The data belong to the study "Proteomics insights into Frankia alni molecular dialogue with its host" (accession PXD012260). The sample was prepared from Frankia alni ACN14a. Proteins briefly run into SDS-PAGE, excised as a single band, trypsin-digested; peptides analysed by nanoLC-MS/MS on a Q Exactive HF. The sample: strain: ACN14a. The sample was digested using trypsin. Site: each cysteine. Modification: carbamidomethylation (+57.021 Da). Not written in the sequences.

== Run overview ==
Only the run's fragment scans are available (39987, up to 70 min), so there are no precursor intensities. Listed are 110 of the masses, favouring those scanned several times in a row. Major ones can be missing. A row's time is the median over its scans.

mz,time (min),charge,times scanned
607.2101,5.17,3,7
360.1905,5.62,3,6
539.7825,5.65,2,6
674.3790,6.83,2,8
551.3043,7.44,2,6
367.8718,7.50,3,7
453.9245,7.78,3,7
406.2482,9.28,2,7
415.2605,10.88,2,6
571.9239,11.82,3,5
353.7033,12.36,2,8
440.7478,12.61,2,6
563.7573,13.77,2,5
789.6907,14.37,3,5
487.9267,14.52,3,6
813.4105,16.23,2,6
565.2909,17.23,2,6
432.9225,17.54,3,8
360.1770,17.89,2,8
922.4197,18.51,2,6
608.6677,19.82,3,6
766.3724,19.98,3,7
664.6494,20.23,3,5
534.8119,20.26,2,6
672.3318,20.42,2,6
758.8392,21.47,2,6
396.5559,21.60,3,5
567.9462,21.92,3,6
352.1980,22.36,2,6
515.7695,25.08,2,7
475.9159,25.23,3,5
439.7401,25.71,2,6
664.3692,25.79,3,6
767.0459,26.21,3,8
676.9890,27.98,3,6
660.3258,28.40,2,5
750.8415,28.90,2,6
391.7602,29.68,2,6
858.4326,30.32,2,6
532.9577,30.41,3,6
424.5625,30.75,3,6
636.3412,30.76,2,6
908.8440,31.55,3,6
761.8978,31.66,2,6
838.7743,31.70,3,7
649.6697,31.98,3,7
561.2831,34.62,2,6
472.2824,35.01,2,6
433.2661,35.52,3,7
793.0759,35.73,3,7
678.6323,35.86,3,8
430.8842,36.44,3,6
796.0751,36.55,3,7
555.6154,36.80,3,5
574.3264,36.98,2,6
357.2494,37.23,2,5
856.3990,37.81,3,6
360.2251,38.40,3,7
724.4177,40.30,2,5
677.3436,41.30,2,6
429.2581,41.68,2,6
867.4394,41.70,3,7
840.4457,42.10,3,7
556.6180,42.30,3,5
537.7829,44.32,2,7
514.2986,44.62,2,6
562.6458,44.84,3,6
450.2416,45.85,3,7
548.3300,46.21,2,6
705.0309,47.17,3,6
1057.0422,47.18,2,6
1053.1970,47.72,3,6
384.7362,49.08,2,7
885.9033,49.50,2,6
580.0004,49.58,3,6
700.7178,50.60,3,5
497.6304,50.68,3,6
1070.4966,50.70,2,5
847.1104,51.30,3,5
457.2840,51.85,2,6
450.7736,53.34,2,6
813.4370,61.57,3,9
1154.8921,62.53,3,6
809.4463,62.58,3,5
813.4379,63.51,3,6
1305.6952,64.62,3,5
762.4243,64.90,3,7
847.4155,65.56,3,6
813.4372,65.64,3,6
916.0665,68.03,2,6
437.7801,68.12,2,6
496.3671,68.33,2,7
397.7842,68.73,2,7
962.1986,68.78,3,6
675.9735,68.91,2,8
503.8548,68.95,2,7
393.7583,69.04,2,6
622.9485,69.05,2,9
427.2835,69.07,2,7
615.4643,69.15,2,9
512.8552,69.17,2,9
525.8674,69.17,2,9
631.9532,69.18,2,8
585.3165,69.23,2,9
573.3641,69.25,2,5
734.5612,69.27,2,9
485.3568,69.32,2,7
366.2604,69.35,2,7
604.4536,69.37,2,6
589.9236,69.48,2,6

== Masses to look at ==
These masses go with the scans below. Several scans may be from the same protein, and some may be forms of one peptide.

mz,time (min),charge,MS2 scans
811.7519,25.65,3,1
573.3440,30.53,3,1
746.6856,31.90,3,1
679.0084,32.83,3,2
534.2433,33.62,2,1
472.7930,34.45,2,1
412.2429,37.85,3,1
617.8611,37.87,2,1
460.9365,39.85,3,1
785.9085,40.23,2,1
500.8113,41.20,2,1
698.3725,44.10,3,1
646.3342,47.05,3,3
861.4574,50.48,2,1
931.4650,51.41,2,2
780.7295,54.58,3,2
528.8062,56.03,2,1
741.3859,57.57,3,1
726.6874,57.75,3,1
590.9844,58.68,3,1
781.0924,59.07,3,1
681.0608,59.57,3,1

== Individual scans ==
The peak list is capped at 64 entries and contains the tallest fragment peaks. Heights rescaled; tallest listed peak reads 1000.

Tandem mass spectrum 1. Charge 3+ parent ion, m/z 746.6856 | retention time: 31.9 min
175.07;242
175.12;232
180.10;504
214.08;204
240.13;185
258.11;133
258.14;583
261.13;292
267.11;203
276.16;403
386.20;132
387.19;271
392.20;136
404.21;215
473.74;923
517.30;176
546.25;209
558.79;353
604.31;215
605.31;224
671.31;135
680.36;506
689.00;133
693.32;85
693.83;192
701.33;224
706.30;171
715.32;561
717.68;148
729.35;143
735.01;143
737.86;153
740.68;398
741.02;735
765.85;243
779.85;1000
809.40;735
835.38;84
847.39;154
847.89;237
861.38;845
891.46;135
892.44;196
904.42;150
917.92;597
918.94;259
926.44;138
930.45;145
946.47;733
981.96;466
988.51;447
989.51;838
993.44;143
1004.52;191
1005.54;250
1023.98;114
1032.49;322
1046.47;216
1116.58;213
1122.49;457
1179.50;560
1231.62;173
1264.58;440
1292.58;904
Putative peptide: SSGFGRENGTEGLHEYLQEK
Posterior probability: 0.99
Competing matches: -
From: Aldehyde dehydrogenase (FRAAL3411, Q0RKA3)
Peak labels:
175.07 b2+
214.08 b3-H2O+
258.14 y2-H2O+
267.11 internal-HE
276.16 y2+
386.20 y3-H2O+
387.19 y3-NH3+
404.21 y3+
473.74 y7++
517.30 y4+
558.79 y9++
680.36 y5+
693.83 y12-NH3++
715.32 b14++
717.68 y19+++
740.68 parent-H2O+++
741.02 parent-NH3+++
779.85 b15++
809.40 y6+
835.38 b8+
861.38 b16++
917.92 b17++
930.45 y16++
946.47 y7+
981.96 b18++
993.44 b10+
1023.98 y18-NH3++
1032.49 y18++
1046.47 b19++
1116.58 y9+
1122.49 b11+
1179.50 b12+
1292.58 b13+

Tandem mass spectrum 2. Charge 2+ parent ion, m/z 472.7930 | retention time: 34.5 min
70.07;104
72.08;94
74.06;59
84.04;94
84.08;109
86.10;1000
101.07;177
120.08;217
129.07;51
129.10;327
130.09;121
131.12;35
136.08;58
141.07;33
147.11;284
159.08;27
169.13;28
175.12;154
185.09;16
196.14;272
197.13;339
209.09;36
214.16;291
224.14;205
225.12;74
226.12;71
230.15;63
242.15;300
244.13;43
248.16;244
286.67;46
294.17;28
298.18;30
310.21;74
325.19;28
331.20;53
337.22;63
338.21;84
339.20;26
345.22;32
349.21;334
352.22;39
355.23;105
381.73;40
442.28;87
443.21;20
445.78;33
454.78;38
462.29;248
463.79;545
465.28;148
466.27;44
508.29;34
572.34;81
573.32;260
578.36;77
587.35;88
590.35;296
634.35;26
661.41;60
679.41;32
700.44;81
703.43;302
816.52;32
Putative peptide: QLIQITTK
Posterior probability: 0.99
Competing matches: -
From: ATP-dependent zinc metalloprotease FtsH (ftsH, Q0RBH5)
Peak labels:
74.06 T immonium
84.04 Q-NH3 immonium
84.08 K-NH3 immonium
86.10 L/I immonium
101.07 a1+
129.10 y1-H2O+
130.09 y1-NH3+
147.11 y1+
214.16 a2+
224.14 b2-H2O+
225.12 b2-NH3+
230.15 y2-H2O+
242.15 b2+
248.16 y2+
286.67 y5-H2O++
331.20 y3-H2O+
337.22 b3-H2O+
338.21 b3-NH3+
349.21 y3+
352.22 y6++
355.23 b3+
462.29 y4+
463.79 parent-H2O++
465.28 b4-H2O+
572.34 y5-H2O+
573.32 y5-NH3+
578.36 b5-H2O+
590.35 y5+
679.41 b6-H2O+
703.43 y6+
816.52 y7+

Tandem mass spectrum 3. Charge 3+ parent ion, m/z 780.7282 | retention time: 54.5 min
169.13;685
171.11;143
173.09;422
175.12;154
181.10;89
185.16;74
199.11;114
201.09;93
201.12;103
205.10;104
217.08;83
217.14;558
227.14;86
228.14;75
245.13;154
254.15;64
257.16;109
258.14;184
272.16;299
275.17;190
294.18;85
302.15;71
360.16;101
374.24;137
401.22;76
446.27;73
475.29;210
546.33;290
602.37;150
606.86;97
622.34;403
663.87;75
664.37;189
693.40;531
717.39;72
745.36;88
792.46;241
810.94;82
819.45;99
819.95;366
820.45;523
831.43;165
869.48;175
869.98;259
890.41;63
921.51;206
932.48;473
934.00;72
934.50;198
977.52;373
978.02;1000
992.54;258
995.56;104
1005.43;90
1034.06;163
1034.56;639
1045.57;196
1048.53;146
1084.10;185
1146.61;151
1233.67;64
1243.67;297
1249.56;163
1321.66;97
Putative peptide: LMDTETLSKDDVAEVFATVQK
Posterior probability: 0.99
Competing matches: -
From: ATP-dependent zinc metalloprotease FtsH (ftsH, Q0RBH5)
Peak labels:
217.14 a2+
245.13 b2+
254.15 internal-ATV-H2O
257.16 y2-H2O+
258.14 y2-NH3+
272.16 internal-ATV
275.17 y2+
360.16 b3+
374.24 y3+
475.29 y4+
546.33 y5+
693.40 y6+
792.46 y7+
921.51 y8+
992.54 y9+
1048.53 y19++
1249.56 b11+
1321.66 y12+

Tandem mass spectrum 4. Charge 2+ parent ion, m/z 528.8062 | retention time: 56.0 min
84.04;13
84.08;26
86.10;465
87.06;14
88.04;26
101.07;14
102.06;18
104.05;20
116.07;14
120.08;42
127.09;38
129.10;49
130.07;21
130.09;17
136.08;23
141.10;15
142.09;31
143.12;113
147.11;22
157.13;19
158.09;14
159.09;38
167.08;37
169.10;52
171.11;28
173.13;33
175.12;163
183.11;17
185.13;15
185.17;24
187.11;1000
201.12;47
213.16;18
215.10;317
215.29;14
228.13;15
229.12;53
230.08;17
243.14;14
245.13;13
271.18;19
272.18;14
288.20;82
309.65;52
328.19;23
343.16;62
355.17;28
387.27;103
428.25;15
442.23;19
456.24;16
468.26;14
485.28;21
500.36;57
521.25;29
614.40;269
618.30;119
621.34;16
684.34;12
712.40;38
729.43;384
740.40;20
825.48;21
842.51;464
Putative peptide: DVLDNLVLR
Posterior probability: 0.99
Competing matches: -
From: ATP-dependent zinc metalloprotease FtsH (ftsH, Q0RBH5)
Peak labels:
86.10 L/I immonium
87.06 N immonium
88.04 a1+
158.09 y1-NH3+
175.12 y1+
185.17 internal-VL-CO
187.11 a2+
201.12 internal-LD-CO
213.16 internal-VL
215.10 b2+
228.13 internal-NL
229.12 internal-LD
230.08 internal-DN
271.18 y2-NH3+
288.20 y2+
328.19 b3+
343.16 internal-LDN
387.27 y3+
442.23 internal-VLDN
456.24 internal-LDNL
500.36 y4+
614.40 y5+
712.40 y6-NH3+
729.43 y6+
825.48 y7-NH3+
842.51 y7+

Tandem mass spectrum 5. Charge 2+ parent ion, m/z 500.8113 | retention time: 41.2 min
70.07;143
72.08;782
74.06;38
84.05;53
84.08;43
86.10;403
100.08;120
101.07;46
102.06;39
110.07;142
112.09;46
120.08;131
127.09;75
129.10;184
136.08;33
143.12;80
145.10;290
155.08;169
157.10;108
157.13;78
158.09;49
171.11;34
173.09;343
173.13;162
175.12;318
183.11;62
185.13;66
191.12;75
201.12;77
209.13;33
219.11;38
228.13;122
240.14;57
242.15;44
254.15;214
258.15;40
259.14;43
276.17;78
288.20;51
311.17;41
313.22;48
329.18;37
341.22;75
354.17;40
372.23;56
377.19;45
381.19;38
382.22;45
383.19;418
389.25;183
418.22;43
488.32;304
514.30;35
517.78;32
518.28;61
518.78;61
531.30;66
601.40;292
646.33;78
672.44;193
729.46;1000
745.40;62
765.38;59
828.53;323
Putative peptide: ATVGALVLTR
Posterior probability: 0.99
Competing matches: -
From: Integral membrane protein (FRAAL3772, Q0RJ97)
Peak labels:
72.08 V immonium
74.06 T immonium
86.10 L/I immonium
112.09 R-NH3 immonium
129.10 internal-VG-CO
145.10 a2+
155.08 b2-H2O+
157.10 internal-VG
157.13 internal-AL-CO
158.09 y1-NH3+
173.09 b2+
173.13 internal-TV-CO
175.12 y1+
183.11 internal-TV-H2O
185.13 internal-AL
201.12 internal-TV
228.13 internal-VGA
242.15 internal-GAL
254.15 b3-H2O+
259.14 y2-NH3+
276.17 y2+
311.17 b4-H2O+
329.18 b4+
341.22 internal-VGAL
372.23 y3-NH3+
389.25 y3+
488.32 y4+
601.40 y5+
672.44 y6+
729.46 y7+
828.53 y8+
Probably mixed in: QGGGVVEKVDIWGR (3+), giving y3+ 418.22, y4+ 531.30, y5+ 646.33, y6+ 745.40

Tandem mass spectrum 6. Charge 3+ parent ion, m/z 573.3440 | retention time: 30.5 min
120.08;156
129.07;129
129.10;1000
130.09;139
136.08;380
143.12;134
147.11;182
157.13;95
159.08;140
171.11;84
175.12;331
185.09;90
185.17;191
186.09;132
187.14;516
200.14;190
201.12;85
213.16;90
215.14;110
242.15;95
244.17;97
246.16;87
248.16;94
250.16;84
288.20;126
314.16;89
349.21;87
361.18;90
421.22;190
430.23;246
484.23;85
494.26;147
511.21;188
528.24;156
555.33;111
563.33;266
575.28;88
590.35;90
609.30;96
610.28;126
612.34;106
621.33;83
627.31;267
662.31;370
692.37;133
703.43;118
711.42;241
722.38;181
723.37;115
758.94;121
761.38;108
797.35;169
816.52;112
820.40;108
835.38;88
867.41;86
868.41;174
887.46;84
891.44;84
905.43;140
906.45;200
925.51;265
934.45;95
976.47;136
Putative peptide: AKIEDSKQLIQITTK selected as M+2
Posterior probability: 0.80
Competing matches: -
From: ATP-dependent zinc metalloprotease FtsH (ftsH, Q0RBH5), if the peptide is right
Peak labels:
129.10 y1-H2O+
130.09 y1-NH3+
147.11 y1+
200.14 b2+
248.16 y2+
314.16 b6-NH3++
349.21 y3+
590.35 y5+
703.43 y6+
758.94 y13++
816.52 y7+

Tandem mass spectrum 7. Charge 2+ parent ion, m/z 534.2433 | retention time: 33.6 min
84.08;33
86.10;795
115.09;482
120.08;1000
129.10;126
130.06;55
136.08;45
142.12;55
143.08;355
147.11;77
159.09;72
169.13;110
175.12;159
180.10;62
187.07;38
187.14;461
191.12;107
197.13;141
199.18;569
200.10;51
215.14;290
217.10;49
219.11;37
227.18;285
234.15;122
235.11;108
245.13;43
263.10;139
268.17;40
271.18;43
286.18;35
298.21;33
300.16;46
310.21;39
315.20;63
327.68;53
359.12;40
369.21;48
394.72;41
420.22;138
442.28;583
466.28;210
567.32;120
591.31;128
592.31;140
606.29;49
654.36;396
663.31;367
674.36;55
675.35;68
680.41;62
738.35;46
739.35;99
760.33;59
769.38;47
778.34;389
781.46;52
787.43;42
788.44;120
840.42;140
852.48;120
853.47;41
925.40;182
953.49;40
Putative peptide: AAFDGGEWSK
Posterior probability: 0.99
Competing matches: -
From: Aldehyde dehydrogenase (FRAAL3411, Q0RKA3)
Peak labels:
84.08 K-NH3 immonium
115.09 a2+
120.08 F immonium
129.10 y1-H2O+
143.08 b2+
147.11 y1+
159.09 W immonium
234.15 y2+
359.12 internal-DGGE
420.22 y3+
606.29 y5+
663.31 y6+
760.33 y7-H2O+
778.34 y7+
925.40 y8+

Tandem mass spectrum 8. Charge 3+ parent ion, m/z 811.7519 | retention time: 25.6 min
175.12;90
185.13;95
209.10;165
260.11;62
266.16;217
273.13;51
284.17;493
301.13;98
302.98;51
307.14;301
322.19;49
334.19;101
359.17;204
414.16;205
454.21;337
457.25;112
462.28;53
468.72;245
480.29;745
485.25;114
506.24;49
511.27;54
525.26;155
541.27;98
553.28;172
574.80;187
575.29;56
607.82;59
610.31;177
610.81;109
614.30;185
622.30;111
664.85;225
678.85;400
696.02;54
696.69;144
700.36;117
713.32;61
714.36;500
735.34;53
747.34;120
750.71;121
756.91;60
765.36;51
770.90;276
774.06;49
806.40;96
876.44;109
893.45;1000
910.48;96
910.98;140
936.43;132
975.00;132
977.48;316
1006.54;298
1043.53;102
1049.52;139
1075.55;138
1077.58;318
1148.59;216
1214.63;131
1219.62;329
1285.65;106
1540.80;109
Putative peptide: IAYHEGGHALVAHALPNSDPVHK
Posterior probability: 0.99
Competing matches: -
From: ATP-dependent zinc metalloprotease FtsH (ftsH, Q0RBH5)
Peak labels:
185.13 b2+
209.10 internal-HA
266.16 y2-H2O+
273.13 internal-YH-CO
284.17 y2+
301.13 internal-YH
322.19 internal-HAL
334.19 internal-PVH
414.16 internal-PNSD
457.25 a4+
462.28 y4-H2O+
468.72 b9++
480.29 y4+
485.25 b4+
525.26 b10++
574.80 b11++
607.82 y11++
610.31 b12++
614.30 b5+
678.85 b13++
696.02 y20+++
714.36 b14++
770.90 b15++
774.06 y22+++
876.44 b17++
893.45 y8+
910.48 y18++
910.98 b18-H2O++
936.43 b9+
975.00 y19++
977.48 b19++
1006.54 y9+
1043.53 y20++
1049.52 b10+
1075.55 b21++
1077.58 y10+
1148.59 b11+
1214.63 y11+
1219.62 b12+
1285.65 y12+
1540.80 b15+

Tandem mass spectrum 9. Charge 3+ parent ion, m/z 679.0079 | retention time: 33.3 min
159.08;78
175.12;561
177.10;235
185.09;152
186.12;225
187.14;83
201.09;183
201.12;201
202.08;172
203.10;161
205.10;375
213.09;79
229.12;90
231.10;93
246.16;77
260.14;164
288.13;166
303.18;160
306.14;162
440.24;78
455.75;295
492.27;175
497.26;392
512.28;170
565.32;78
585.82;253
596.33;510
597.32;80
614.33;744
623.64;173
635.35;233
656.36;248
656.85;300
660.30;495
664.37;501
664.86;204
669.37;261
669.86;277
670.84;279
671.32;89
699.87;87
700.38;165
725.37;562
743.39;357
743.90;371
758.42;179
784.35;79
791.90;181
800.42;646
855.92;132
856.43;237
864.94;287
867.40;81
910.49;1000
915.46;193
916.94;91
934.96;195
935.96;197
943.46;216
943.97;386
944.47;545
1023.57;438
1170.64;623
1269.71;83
Putative peptide: FGTENSEVFLGKEVGHQR selected as M+1
Posterior probability: 0.99
Competing matches: -
From: ATP-dependent zinc metalloprotease FtsH (ftsH, Q0RBH5)
Peak labels:
159.08 internal-GT
175.12 y1+
177.10 a2+
186.12 internal-GK
201.12 internal-EV-CO
202.08 internal-NS
203.10 internal-TE-CO
205.10 b2+
213.09 internal-TE-H2O
229.12 internal-EV
231.10 internal-TE
288.13 b3-H2O+
303.18 y2+
306.14 b3+
440.24 y3+
455.75 y8++
497.26 y4+
512.28 y9++
585.82 y10++
596.33 y5+
635.35 y11++
699.87 y12++
700.38 y12++ iso1
725.37 y6+
743.39 y13++
743.90 y13++ iso1
791.90 y14-NH3++
800.42 y14++
855.92 y15-H2O++
856.43 y15-NH3++
864.94 y15++
910.49 y8+
915.46 y16++
934.96 y17-H2O++
943.97 y17++
944.47 y17++ iso1
1023.57 y9+
1170.64 y10+
1269.71 y11+

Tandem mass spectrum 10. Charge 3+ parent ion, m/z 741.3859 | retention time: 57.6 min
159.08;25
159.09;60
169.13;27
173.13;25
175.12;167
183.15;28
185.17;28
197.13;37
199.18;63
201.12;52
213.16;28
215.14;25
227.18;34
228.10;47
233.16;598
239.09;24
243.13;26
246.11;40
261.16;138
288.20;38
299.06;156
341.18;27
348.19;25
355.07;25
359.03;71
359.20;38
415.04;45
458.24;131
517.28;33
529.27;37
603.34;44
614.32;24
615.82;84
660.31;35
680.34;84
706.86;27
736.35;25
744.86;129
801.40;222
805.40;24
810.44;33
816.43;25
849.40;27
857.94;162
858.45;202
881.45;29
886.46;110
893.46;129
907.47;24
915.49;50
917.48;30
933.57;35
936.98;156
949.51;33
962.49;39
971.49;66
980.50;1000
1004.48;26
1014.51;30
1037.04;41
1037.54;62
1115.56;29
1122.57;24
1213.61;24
Putative peptide: FISSALLEESIDRVMAGPER selected as M+2
Posterior probability: 0.99
Competing matches: -
From: ATP-dependent zinc metalloprotease FtsH (ftsH, Q0RBH5)
Peak labels:
159.08 internal-SA
173.13 internal-IS-CO
175.12 y1+
199.18 internal-LL-CO
201.12 internal-IS
215.14 internal-LE-CO
227.18 internal-LL
228.10 internal-SSA-H2O
233.16 a2+
243.13 internal-LE
246.11 internal-SSA
261.16 b2+
348.19 b3+
359.20 internal-ISSA
529.27 y5+
615.82 y11++
660.31 y6+
680.34 y12++
736.35 y13-NH3++
744.86 y13++
801.40 y14++
857.94 y15++
858.45 y15++ iso1
893.46 y16++
915.49 y8+
936.98 y17++
971.49 y18-H2O++
980.50 y18++
1014.51 b19-H2O++
1037.04 y19++
1037.54 y19++ iso1
1213.61 y11-NH3+

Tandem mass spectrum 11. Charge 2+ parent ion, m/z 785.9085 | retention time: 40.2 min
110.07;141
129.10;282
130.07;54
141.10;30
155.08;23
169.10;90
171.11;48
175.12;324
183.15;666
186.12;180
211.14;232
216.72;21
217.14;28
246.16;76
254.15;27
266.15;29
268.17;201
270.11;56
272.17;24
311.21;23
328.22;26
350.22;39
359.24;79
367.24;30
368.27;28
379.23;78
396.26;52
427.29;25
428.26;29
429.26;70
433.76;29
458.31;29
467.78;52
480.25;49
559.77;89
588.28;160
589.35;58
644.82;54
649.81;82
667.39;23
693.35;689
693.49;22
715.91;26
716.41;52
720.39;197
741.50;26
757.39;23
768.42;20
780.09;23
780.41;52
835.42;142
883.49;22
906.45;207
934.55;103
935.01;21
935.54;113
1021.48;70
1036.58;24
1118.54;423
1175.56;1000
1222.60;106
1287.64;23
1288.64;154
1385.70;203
Putative peptide: GKPIGPDADMMVIAR
Posterior probability: 0.99
Competing matches: -
From: ATP-dependent zinc metalloprotease FtsH (ftsH, Q0RBH5)
Peak labels:
155.08 internal-GP
169.10 b2-NH3+
171.11 internal-IG
175.12 y1+
183.15 internal-PI-CO
186.12 b2+
211.14 internal-PI
246.16 y2+
266.15 b3-NH3+
268.17 internal-PIG
270.11 internal-GPD
359.24 y3+
368.27 a4+
379.23 b4-NH3+
396.26 b4+
458.31 y4+
480.25 internal-PIGPD
559.77 y10++
588.28 y11++
589.35 y5+
644.82 y12++
693.35 y13++
720.39 y6+
757.39 y14++
835.42 y7+
906.45 y8+
1021.48 y9+
1118.54 y10+
1175.56 y11+
1288.64 y12+
1385.70 y13+

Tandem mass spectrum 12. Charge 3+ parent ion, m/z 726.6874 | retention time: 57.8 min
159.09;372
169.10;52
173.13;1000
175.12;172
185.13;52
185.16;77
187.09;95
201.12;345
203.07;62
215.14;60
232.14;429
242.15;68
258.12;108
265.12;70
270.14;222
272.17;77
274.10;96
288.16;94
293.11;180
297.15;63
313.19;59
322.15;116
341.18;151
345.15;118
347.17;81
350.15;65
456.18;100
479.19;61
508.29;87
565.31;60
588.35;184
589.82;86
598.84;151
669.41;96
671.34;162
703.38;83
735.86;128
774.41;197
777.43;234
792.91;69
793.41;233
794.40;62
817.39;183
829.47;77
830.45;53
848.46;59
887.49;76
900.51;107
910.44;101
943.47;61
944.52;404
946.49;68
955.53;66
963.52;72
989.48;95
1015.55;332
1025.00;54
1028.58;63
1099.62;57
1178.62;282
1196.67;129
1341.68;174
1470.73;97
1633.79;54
Putative peptide: SLSAWYEYYAGLADKIDGR
Posterior probability: 0.99
Competing matches: -
From: Aldehyde dehydrogenase (FRAAL3411, Q0RKA3)
Peak labels:
159.09 W immonium
173.13 a2+
175.12 y1+
185.13 internal-LA
201.12 b2+
232.14 y2+
242.15 internal-AGL
258.12 internal-AW
265.12 internal-YE-CO
270.14 b3-H2O+
288.16 b3+
293.11 internal-YE
313.19 internal-AGLA
322.15 internal-WY-CO
341.18 b4-H2O+
345.15 internal-SAW
347.17 y3+
350.15 internal-WY
456.18 internal-YEY
479.19 internal-WYE
508.29 y10++
588.35 y5+
589.82 y11++
671.34 y12++
703.38 y6+
735.86 y13++
774.41 y7+
817.39 y14++
887.49 y8+
910.44 y15++
944.52 y9+
989.48 y17++
1015.55 y10+
1178.62 y11+
1341.68 y12+
1470.73 y13+
1633.79 y14+

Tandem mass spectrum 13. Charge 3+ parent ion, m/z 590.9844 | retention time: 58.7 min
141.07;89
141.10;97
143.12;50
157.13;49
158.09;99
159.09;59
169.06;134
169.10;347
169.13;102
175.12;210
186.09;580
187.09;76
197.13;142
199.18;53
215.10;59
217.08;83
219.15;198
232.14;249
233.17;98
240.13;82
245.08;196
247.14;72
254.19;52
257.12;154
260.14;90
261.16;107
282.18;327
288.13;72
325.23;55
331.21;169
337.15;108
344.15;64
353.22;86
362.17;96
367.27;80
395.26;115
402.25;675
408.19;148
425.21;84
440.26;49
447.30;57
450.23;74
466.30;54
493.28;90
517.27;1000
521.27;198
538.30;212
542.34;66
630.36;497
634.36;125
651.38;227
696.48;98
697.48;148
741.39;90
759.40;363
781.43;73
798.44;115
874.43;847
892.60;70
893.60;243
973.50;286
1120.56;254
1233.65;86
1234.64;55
Putative peptide: ANAPAIIFVDEIDAVGR
Posterior probability: 0.99
Competing matches: -
From: ATP-dependent zinc metalloprotease FtsH (ftsH, Q0RBH5)
Peak labels:
141.10 internal-AP-CO
158.09 a2+
169.06 b2-NH3+
169.10 internal-AP
175.12 y1+
186.09 b2+
215.10 internal-VD
217.08 internal-DE-CO
219.15 internal-FV-CO
232.14 y2+
240.13 internal-APA
245.08 internal-DE
247.14 internal-FV
257.12 b3+
282.18 internal-PAI
331.21 y3+
337.15 b4-NH3+
344.15 internal-VDE
353.22 internal-APAI
362.17 internal-FVD
395.26 internal-PAII
402.25 y4+
408.19 b5-NH3+
425.21 b5+
517.27 y5+
521.27 b6-NH3+
538.30 b6+
542.34 internal-PAIIF
630.36 y6+
634.36 b7-NH3+
651.38 b7+
741.39 y7-H2O+
759.40 y7+
781.43 b8-NH3+
874.43 y8+
973.50 y9+
1120.56 y10+
1233.65 y11+

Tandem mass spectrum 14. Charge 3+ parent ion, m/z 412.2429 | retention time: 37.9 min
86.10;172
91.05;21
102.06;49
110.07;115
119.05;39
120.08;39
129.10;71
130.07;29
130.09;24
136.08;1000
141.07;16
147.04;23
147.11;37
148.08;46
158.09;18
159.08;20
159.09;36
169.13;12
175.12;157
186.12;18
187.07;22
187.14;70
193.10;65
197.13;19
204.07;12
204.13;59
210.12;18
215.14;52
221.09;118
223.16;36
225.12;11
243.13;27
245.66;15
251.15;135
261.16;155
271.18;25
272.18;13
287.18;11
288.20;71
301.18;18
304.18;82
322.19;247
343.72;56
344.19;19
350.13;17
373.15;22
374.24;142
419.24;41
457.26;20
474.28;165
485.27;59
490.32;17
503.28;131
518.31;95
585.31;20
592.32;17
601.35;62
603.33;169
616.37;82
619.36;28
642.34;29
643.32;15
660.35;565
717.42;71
Putative peptide: HLAPVTLELGGK
Posterior probability: 0.99
Competing matches: -
From: Aldehyde dehydrogenase (FRAAL3411, Q0RKA3)
Peak labels:
86.10 L/I immonium
102.06 E immonium
110.07 H immonium
129.10 y1-H2O+
130.09 y1-NH3+
147.11 y1+
186.12 y2-H2O+
204.13 y2+
210.12 b4++
223.16 a2+
251.15 b2+
261.16 y3+
301.18 b6-H2O++
304.18 b3-H2O+
322.19 b3+
374.24 y4+
419.24 b4+
485.27 y5-H2O+
503.28 y5+
518.31 b5+
601.35 b6-H2O+
616.37 y6+
619.36 b6+
717.42 y7+

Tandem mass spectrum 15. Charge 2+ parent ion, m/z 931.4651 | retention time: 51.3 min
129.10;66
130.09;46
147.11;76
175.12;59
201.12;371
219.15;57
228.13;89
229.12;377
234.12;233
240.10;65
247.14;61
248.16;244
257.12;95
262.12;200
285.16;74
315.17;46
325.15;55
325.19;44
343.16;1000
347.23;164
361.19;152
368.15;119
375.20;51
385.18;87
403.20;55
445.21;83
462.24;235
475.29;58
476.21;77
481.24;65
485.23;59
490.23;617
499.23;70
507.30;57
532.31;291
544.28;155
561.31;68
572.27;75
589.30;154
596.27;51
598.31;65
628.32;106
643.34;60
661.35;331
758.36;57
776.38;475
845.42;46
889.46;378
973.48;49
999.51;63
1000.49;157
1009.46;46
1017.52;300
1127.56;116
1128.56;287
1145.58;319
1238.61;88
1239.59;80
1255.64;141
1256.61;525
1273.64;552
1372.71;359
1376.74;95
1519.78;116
Putative peptide: DLNFVQQQIDEGQVTK
Posterior probability: 0.99
Competing matches: -
From: ATP-dependent zinc metalloprotease FtsH (ftsH, Q0RBH5)
Peak labels:
129.10 y1-H2O+
130.09 y1-NH3+
147.11 y1+
201.12 a2+
219.15 internal-FV-CO
228.13 internal-LN
229.12 b2+
234.12 internal-NF-CO
247.14 internal-FV
248.16 y2+
257.12 internal-QQ
262.12 internal-NF
285.16 internal-GQV
315.17 a3+
325.15 b3-H2O+
343.16 b3+
347.23 y3+
361.19 internal-NFV
375.20 internal-LNF
385.18 internal-QQQ
462.24 a4+
475.29 y4+
490.23 b4+
532.31 y5+
561.31 a5+
572.27 b5-NH3+
589.30 b5+
628.32 y11-H2O++
643.34 y6-H2O+
661.35 y6+
758.36 y7-H2O+
776.38 y7+
845.42 b7+
889.46 y8+
973.48 b8+
999.51 y9-H2O+
1000.49 y9-NH3+
1017.52 y9+
1127.56 y10-H2O+
1128.56 y10-NH3+
1145.58 y10+
1255.64 y11-H2O+
1256.61 y11-NH3+
1273.64 y11+
1372.71 y12+
1519.78 y13+

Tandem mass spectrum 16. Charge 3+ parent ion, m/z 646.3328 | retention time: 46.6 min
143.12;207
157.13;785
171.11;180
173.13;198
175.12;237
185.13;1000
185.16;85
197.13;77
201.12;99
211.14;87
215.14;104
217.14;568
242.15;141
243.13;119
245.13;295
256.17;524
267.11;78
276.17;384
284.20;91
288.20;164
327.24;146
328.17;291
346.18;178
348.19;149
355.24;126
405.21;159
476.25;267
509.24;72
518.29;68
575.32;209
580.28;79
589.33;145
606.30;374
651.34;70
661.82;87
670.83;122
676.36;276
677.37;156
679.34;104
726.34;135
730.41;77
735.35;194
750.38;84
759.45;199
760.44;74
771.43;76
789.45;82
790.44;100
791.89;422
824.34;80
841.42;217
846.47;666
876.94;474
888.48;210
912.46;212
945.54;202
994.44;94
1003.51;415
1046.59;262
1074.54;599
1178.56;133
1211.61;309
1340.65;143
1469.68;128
Putative peptide: LAAVIEEHADELGLAETR
Posterior probability: 0.90
Competing matches: -
From: Aldehyde dehydrogenase (FRAAL3411, Q0RKA3)
Peak labels:
143.12 internal-AV-CO
157.13 a2+
171.11 internal-AV
175.12 y1+
185.13 b2+
215.14 internal-IE-CO
242.15 internal-AAV
243.13 internal-IE
256.17 b3+
267.11 internal-EH
276.17 y2+
284.20 internal-AVI
327.24 a4+
355.24 b4+
405.21 y3+
476.25 y4+
509.24 internal-IEEH
589.33 y5+
606.30 y11++
661.82 y12-H2O++
670.83 y12++
726.34 y13-H2O++
735.35 y13++
791.89 y14++
841.42 y15++
876.94 y16++
888.48 y8+
912.46 y17++
1003.51 y9+
1074.54 y10+
1178.56 b11+
1211.61 y11+
1340.65 y12+
1469.68 y13+

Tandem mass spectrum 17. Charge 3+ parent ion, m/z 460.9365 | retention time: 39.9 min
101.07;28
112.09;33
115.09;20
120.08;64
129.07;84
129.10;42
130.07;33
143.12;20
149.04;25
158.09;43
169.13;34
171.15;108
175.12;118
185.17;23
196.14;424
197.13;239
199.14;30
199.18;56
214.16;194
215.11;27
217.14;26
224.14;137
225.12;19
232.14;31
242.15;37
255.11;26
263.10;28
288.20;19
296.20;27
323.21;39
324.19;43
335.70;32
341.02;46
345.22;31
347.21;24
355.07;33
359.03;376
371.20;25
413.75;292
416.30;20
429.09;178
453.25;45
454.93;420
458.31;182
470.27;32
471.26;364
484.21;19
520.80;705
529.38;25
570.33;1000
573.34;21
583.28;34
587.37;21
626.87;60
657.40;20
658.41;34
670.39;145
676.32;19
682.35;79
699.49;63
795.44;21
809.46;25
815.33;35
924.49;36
Putative peptide: QIVVDRPDLLGR
Posterior probability: 0.99
Competing matches: -
From: ATP-dependent zinc metalloprotease FtsH (ftsH, Q0RBH5)
Peak labels:
101.07 a1+
112.09 R-NH3 immonium
158.09 y1-NH3+
171.15 internal-VV-CO
175.12 y1+
199.14 internal-VV
214.16 a2+
215.11 y2-NH3+
224.14 b2-H2O+
225.12 b2-NH3+
232.14 y2+
242.15 b2+
323.21 b3-H2O+
324.19 b3-NH3+
335.70 y6++
345.22 y3+
347.21 b6-H2O++
371.20 internal-VDR
413.75 y7++
453.25 b8-H2O++
454.93 parent-H2O+++
458.31 y4+
470.27 internal-VVDR
471.26 y8++
484.21 internal-DRPD
520.80 y9++
570.33 y10++
573.34 y5+
626.87 y11++
670.39 y6+
809.46 y7-NH3+
924.49 y8-NH3+

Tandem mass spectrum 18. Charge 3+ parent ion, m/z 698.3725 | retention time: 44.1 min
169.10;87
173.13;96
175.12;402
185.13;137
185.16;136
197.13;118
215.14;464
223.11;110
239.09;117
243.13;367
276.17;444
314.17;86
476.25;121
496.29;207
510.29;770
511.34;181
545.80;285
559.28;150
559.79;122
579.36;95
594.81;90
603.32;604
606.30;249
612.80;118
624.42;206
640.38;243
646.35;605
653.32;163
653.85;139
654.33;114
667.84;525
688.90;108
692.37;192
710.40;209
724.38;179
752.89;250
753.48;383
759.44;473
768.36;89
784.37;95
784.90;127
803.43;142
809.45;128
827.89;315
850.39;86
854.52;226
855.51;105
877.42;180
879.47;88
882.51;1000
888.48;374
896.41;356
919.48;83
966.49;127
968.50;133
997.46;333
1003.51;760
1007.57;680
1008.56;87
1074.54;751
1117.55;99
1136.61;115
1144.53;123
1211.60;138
Compared with scan 16, the neutral mass is about 156.12 Da heavier. Recurring here: scan 16's y1+, y2+, y4+, y8+, y9+, y10+, y11+ and y11++.
Putative peptide: RLAAVIEEHADELGLAETR
Posterior probability: 0.99
Competing matches: -
From: Aldehyde dehydrogenase (FRAAL3411, Q0RKA3)
Peak labels:
175.12 y1+
185.13 internal-LA
276.17 y2+
314.17 internal-LAE
476.25 y4+
510.29 b9++
545.80 b10++
594.81 b11-NH3++
603.32 b11++
606.30 y11++
624.42 b6+
646.35 y6+
667.84 b12++
692.37 parent-H2O+++
724.38 b13++
752.89 b14++
759.44 y7+
882.51 b8+
888.48 y8+
1003.51 y9+
1074.54 y10+
1211.60 y11+
Probably mixed in: ELVVSSDNDEPTVMYLRK (3+), giving b2+ 243.13, y4+ 579.36, y5+ 710.40, y8+ 1007.57, y9+ 1136.61

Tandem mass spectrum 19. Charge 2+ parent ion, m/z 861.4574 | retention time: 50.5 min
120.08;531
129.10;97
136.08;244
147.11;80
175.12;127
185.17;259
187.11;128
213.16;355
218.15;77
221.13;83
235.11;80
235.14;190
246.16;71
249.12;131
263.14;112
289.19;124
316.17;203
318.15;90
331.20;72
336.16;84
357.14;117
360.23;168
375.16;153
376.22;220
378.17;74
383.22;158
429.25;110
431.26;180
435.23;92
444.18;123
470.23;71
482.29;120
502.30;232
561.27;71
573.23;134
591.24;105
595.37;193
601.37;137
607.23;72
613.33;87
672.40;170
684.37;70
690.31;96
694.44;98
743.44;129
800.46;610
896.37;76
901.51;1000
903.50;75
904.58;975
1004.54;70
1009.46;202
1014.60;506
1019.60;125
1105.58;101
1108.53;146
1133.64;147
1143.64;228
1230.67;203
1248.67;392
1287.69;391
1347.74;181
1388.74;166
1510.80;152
Putative peptide: VSFTGSEITGAAVAAAAAK
Posterior probability: 0.99
Competing matches: -
From: Aldehyde dehydrogenase (FRAAL3411, Q0RKA3)
Peak labels:
120.08 F immonium
129.10 y1-H2O+
147.11 y1+
187.11 b2+
218.15 y2+
221.13 internal-FT-CO
235.11 internal-SF
249.12 internal-FT
289.19 y3+
316.17 b3-H2O+
318.15 internal-SFT-H2O
336.16 internal-SFT
360.23 y4+
431.26 y5+
435.23 b4+
502.30 y6+
561.27 b6-H2O+
601.37 y7+
672.40 y8+
690.31 b7-H2O+
743.44 y9+
800.46 y10+
901.51 y11+
1014.60 y12+
1143.64 y13+
1230.67 y14+
1287.69 y15+
1388.74 y16+

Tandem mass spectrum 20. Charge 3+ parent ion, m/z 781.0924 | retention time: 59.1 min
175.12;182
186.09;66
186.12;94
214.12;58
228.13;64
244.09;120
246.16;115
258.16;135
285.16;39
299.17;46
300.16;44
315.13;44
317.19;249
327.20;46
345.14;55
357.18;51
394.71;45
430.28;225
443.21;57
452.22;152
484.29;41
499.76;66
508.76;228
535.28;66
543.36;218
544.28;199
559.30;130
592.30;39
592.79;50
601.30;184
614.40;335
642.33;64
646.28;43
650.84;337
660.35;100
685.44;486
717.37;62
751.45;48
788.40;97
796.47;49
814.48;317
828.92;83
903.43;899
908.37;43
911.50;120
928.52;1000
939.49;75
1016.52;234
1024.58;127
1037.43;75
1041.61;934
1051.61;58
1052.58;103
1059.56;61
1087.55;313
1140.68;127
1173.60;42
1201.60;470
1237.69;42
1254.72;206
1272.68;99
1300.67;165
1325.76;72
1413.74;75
Putative peptide: RTPGFTGADLANVLNEAALLAAR
Posterior probability: 0.99
Competing matches: -
From: ATP-dependent zinc metalloprotease FtsH (ftsH, Q0RBH5)
Peak labels:
175.12 y1+
186.09 internal-AN
186.12 internal-NV-CO
214.12 internal-NV
228.13 internal-LN
244.09 internal-NE
246.16 y2+
258.16 b2+
285.16 internal-ANV
299.17 internal-LAN
300.16 internal-ADL
315.13 internal-NEA
317.19 y3+
327.20 internal-NVL
345.14 internal-TGAD
357.18 internal-LNE
394.71 b8++
430.28 y4+
443.21 b9-H2O++
452.22 b9++
499.76 b10-H2O++
508.76 b10++
535.28 b11-H2O++
543.36 y5+
544.28 b11++
559.30 b5+
592.30 b12-H2O++
592.79 b12-NH3++
601.30 b12++
614.40 y6+
650.84 b13++
660.35 b6+
685.44 y7+
717.37 b7+
788.40 b8+
796.47 y8-H2O+
814.48 y8+
828.92 b16++
903.43 b9+
911.50 y9-NH3+
928.52 y9+
1016.52 b10+
1024.58 y10-NH3+
1041.61 y10+
1059.56 a11+
1087.55 b11+
1140.68 y11+
1173.60 a12+
1201.60 b12+
1237.69 y12-NH3+
1254.72 y12+
1272.68 a13+
1300.67 b13+
1325.76 y13+
1413.74 b14+

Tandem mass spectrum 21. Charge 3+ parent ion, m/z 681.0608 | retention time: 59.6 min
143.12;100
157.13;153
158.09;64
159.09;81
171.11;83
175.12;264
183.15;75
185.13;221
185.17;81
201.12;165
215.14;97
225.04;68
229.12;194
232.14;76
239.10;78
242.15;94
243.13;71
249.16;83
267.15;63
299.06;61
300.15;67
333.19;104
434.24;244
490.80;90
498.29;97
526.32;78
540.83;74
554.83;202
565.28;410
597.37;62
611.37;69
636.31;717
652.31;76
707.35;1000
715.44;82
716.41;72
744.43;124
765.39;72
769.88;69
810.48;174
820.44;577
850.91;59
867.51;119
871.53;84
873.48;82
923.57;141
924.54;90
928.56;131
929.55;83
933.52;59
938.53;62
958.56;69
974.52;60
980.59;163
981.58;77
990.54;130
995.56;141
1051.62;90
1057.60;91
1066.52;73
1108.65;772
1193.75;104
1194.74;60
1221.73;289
Putative peptide: LAGIRDLALGAGLLAAMTTGR
Posterior probability: 0.99
Competing matches: -
From: Integral membrane protein (FRAAL3772, Q0RJ97)
Peak labels:
143.12 internal-GI-CO
157.13 a2+
158.09 y1-NH3+
171.11 internal-GI
175.12 y1+
185.13 b2+
201.12 internal-DL-CO
229.12 internal-DL
232.14 y2+
242.15 b3+
300.15 internal-DLA
333.19 y3+
434.24 y4+
490.80 b10++
526.32 b11++
554.83 b12++
565.28 y5+
611.37 b13++
636.31 y6+
707.35 y7+
810.48 b8+
820.44 y8+
923.57 b9+
933.52 y9+
980.59 b10+
990.54 y10+
1051.62 b11+
1108.65 b12+
1221.73 b13+

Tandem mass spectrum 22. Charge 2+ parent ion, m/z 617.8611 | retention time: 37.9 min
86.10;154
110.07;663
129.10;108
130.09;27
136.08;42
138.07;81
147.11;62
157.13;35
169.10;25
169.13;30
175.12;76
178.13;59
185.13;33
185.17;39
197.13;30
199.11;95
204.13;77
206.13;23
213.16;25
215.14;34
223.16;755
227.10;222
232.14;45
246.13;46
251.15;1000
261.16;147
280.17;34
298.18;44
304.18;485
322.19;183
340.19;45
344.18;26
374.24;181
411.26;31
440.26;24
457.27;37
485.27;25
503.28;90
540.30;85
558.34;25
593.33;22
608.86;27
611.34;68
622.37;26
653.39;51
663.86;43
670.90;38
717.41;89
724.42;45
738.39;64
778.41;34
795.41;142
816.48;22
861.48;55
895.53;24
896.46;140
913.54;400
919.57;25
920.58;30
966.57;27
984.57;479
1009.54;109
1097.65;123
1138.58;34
Same neutral mass as scan 14, at another charge and at about the same time. Recurring here: scan 14's b2+, b3+, y1+, y2+, y3+, y4+, y5+ and y7+.
Putative peptide: HLAPVTLELGGK
Posterior probability: 0.99
Competing matches: -
From: Aldehyde dehydrogenase (FRAAL3411, Q0RKA3)
Peak labels:
86.10 L/I immonium
110.07 H immonium
129.10 y1-H2O+
130.09 y1-NH3+
147.11 y1+
157.13 internal-LA-CO
169.10 internal-AP
169.13 internal-PV-CO
185.13 internal-LA
197.13 internal-PV
204.13 y2+
215.14 internal-TL
223.16 a2+
251.15 b2+
261.16 y3+
280.17 internal-PVT-H2O
298.18 internal-PVT
304.18 b3-H2O+
322.19 b3+
344.18 internal-TLE
374.24 y4+
411.26 internal-PVTL
457.27 y9++
485.27 y5-H2O+
503.28 y5+
540.30 internal-PVTLE
608.86 parent-H2O++
653.39 internal-PVTLEL
717.41 y7+
816.48 y8+
861.48 b8+
895.53 y9-H2O+
913.54 y9+
966.57 y10-H2O+
984.57 y10+
1097.65 y11+

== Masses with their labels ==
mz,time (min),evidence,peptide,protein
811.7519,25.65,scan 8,IAYHEGGHALVAHALPNSDPVHK,ftsH
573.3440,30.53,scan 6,AKIEDSKQLIQITTK selected as M+2 (uncertain),"ftsH, if the peptide is right"
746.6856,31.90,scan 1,SSGFGRENGTEGLHEYLQEK,Aldehyde dehydrogenase (Q0RKA3)
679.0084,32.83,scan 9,FGTENSEVFLGKEVGHQR selected as M+1,ftsH
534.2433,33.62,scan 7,AAFDGGEWSK,Aldehyde dehydrogenase (Q0RKA3)
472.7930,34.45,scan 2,QLIQITTK,ftsH
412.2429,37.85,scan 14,HLAPVTLELGGK,Aldehyde dehydrogenase (Q0RKA3)
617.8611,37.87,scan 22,HLAPVTLELGGK,Aldehyde dehydrogenase (Q0RKA3)
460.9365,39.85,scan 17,QIVVDRPDLLGR,ftsH
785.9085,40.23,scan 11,GKPIGPDADMMVIAR,ftsH
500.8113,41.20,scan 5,ATVGALVLTR,Integral membrane protein (Q0RJ97)
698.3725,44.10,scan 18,RLAAVIEEHADELGLAETR,Aldehyde dehydrogenase (Q0RKA3)
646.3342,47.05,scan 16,LAAVIEEHADELGLAETR,Aldehyde dehydrogenase (Q0RKA3)
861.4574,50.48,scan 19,VSFTGSEITGAAVAAAAAK,Aldehyde dehydrogenase (Q0RKA3)
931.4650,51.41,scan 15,DLNFVQQQIDEGQVTK,ftsH
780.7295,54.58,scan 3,LMDTETLSKDDVAEVFATVQK,ftsH
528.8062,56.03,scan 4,DVLDNLVLR,ftsH
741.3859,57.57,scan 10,FISSALLEESIDRVMAGPER selected as M+2,ftsH
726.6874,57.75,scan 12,SLSAWYEYYAGLADKIDGR,Aldehyde dehydrogenase (Q0RKA3)
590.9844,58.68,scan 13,ANAPAIIFVDEIDAVGR,ftsH
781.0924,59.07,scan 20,RTPGFTGADLANVLNEAALLAAR,ftsH
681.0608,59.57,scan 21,LAGIRDLALGAGLLAAMTTGR,Integral membrane protein (Q0RJ97)

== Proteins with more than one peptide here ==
- Scans 1, 7, 12, 14, 16, 18, 19 and 22: 7 peptides of Aldehyde dehydrogenase (FRAAL3411, Q0RKA3). These scans cover residues 51-60, 72-90, 105-123, 223-253 and 451-470 of its 487 residues.
- Scans 2, 3, 4, 8, 9, 10, 11, 13, 15, 17 and 20: 11 peptides of ATP-dependent zinc metalloprotease FtsH (ftsH, Q0RBH5). These scans cover residues 38-53, 61-68, 248-264, 322-333, 343-380, 385-404, 417-439, 522-539 and 573-602 of its 739 residues. Scan 6 may belong here too.
- Scans 5 and 21: 2 peptides of Integral membrane protein (FRAAL3772, Q0RJ97). These scans cover residues 30-39 and 63-83 of its 141 residues.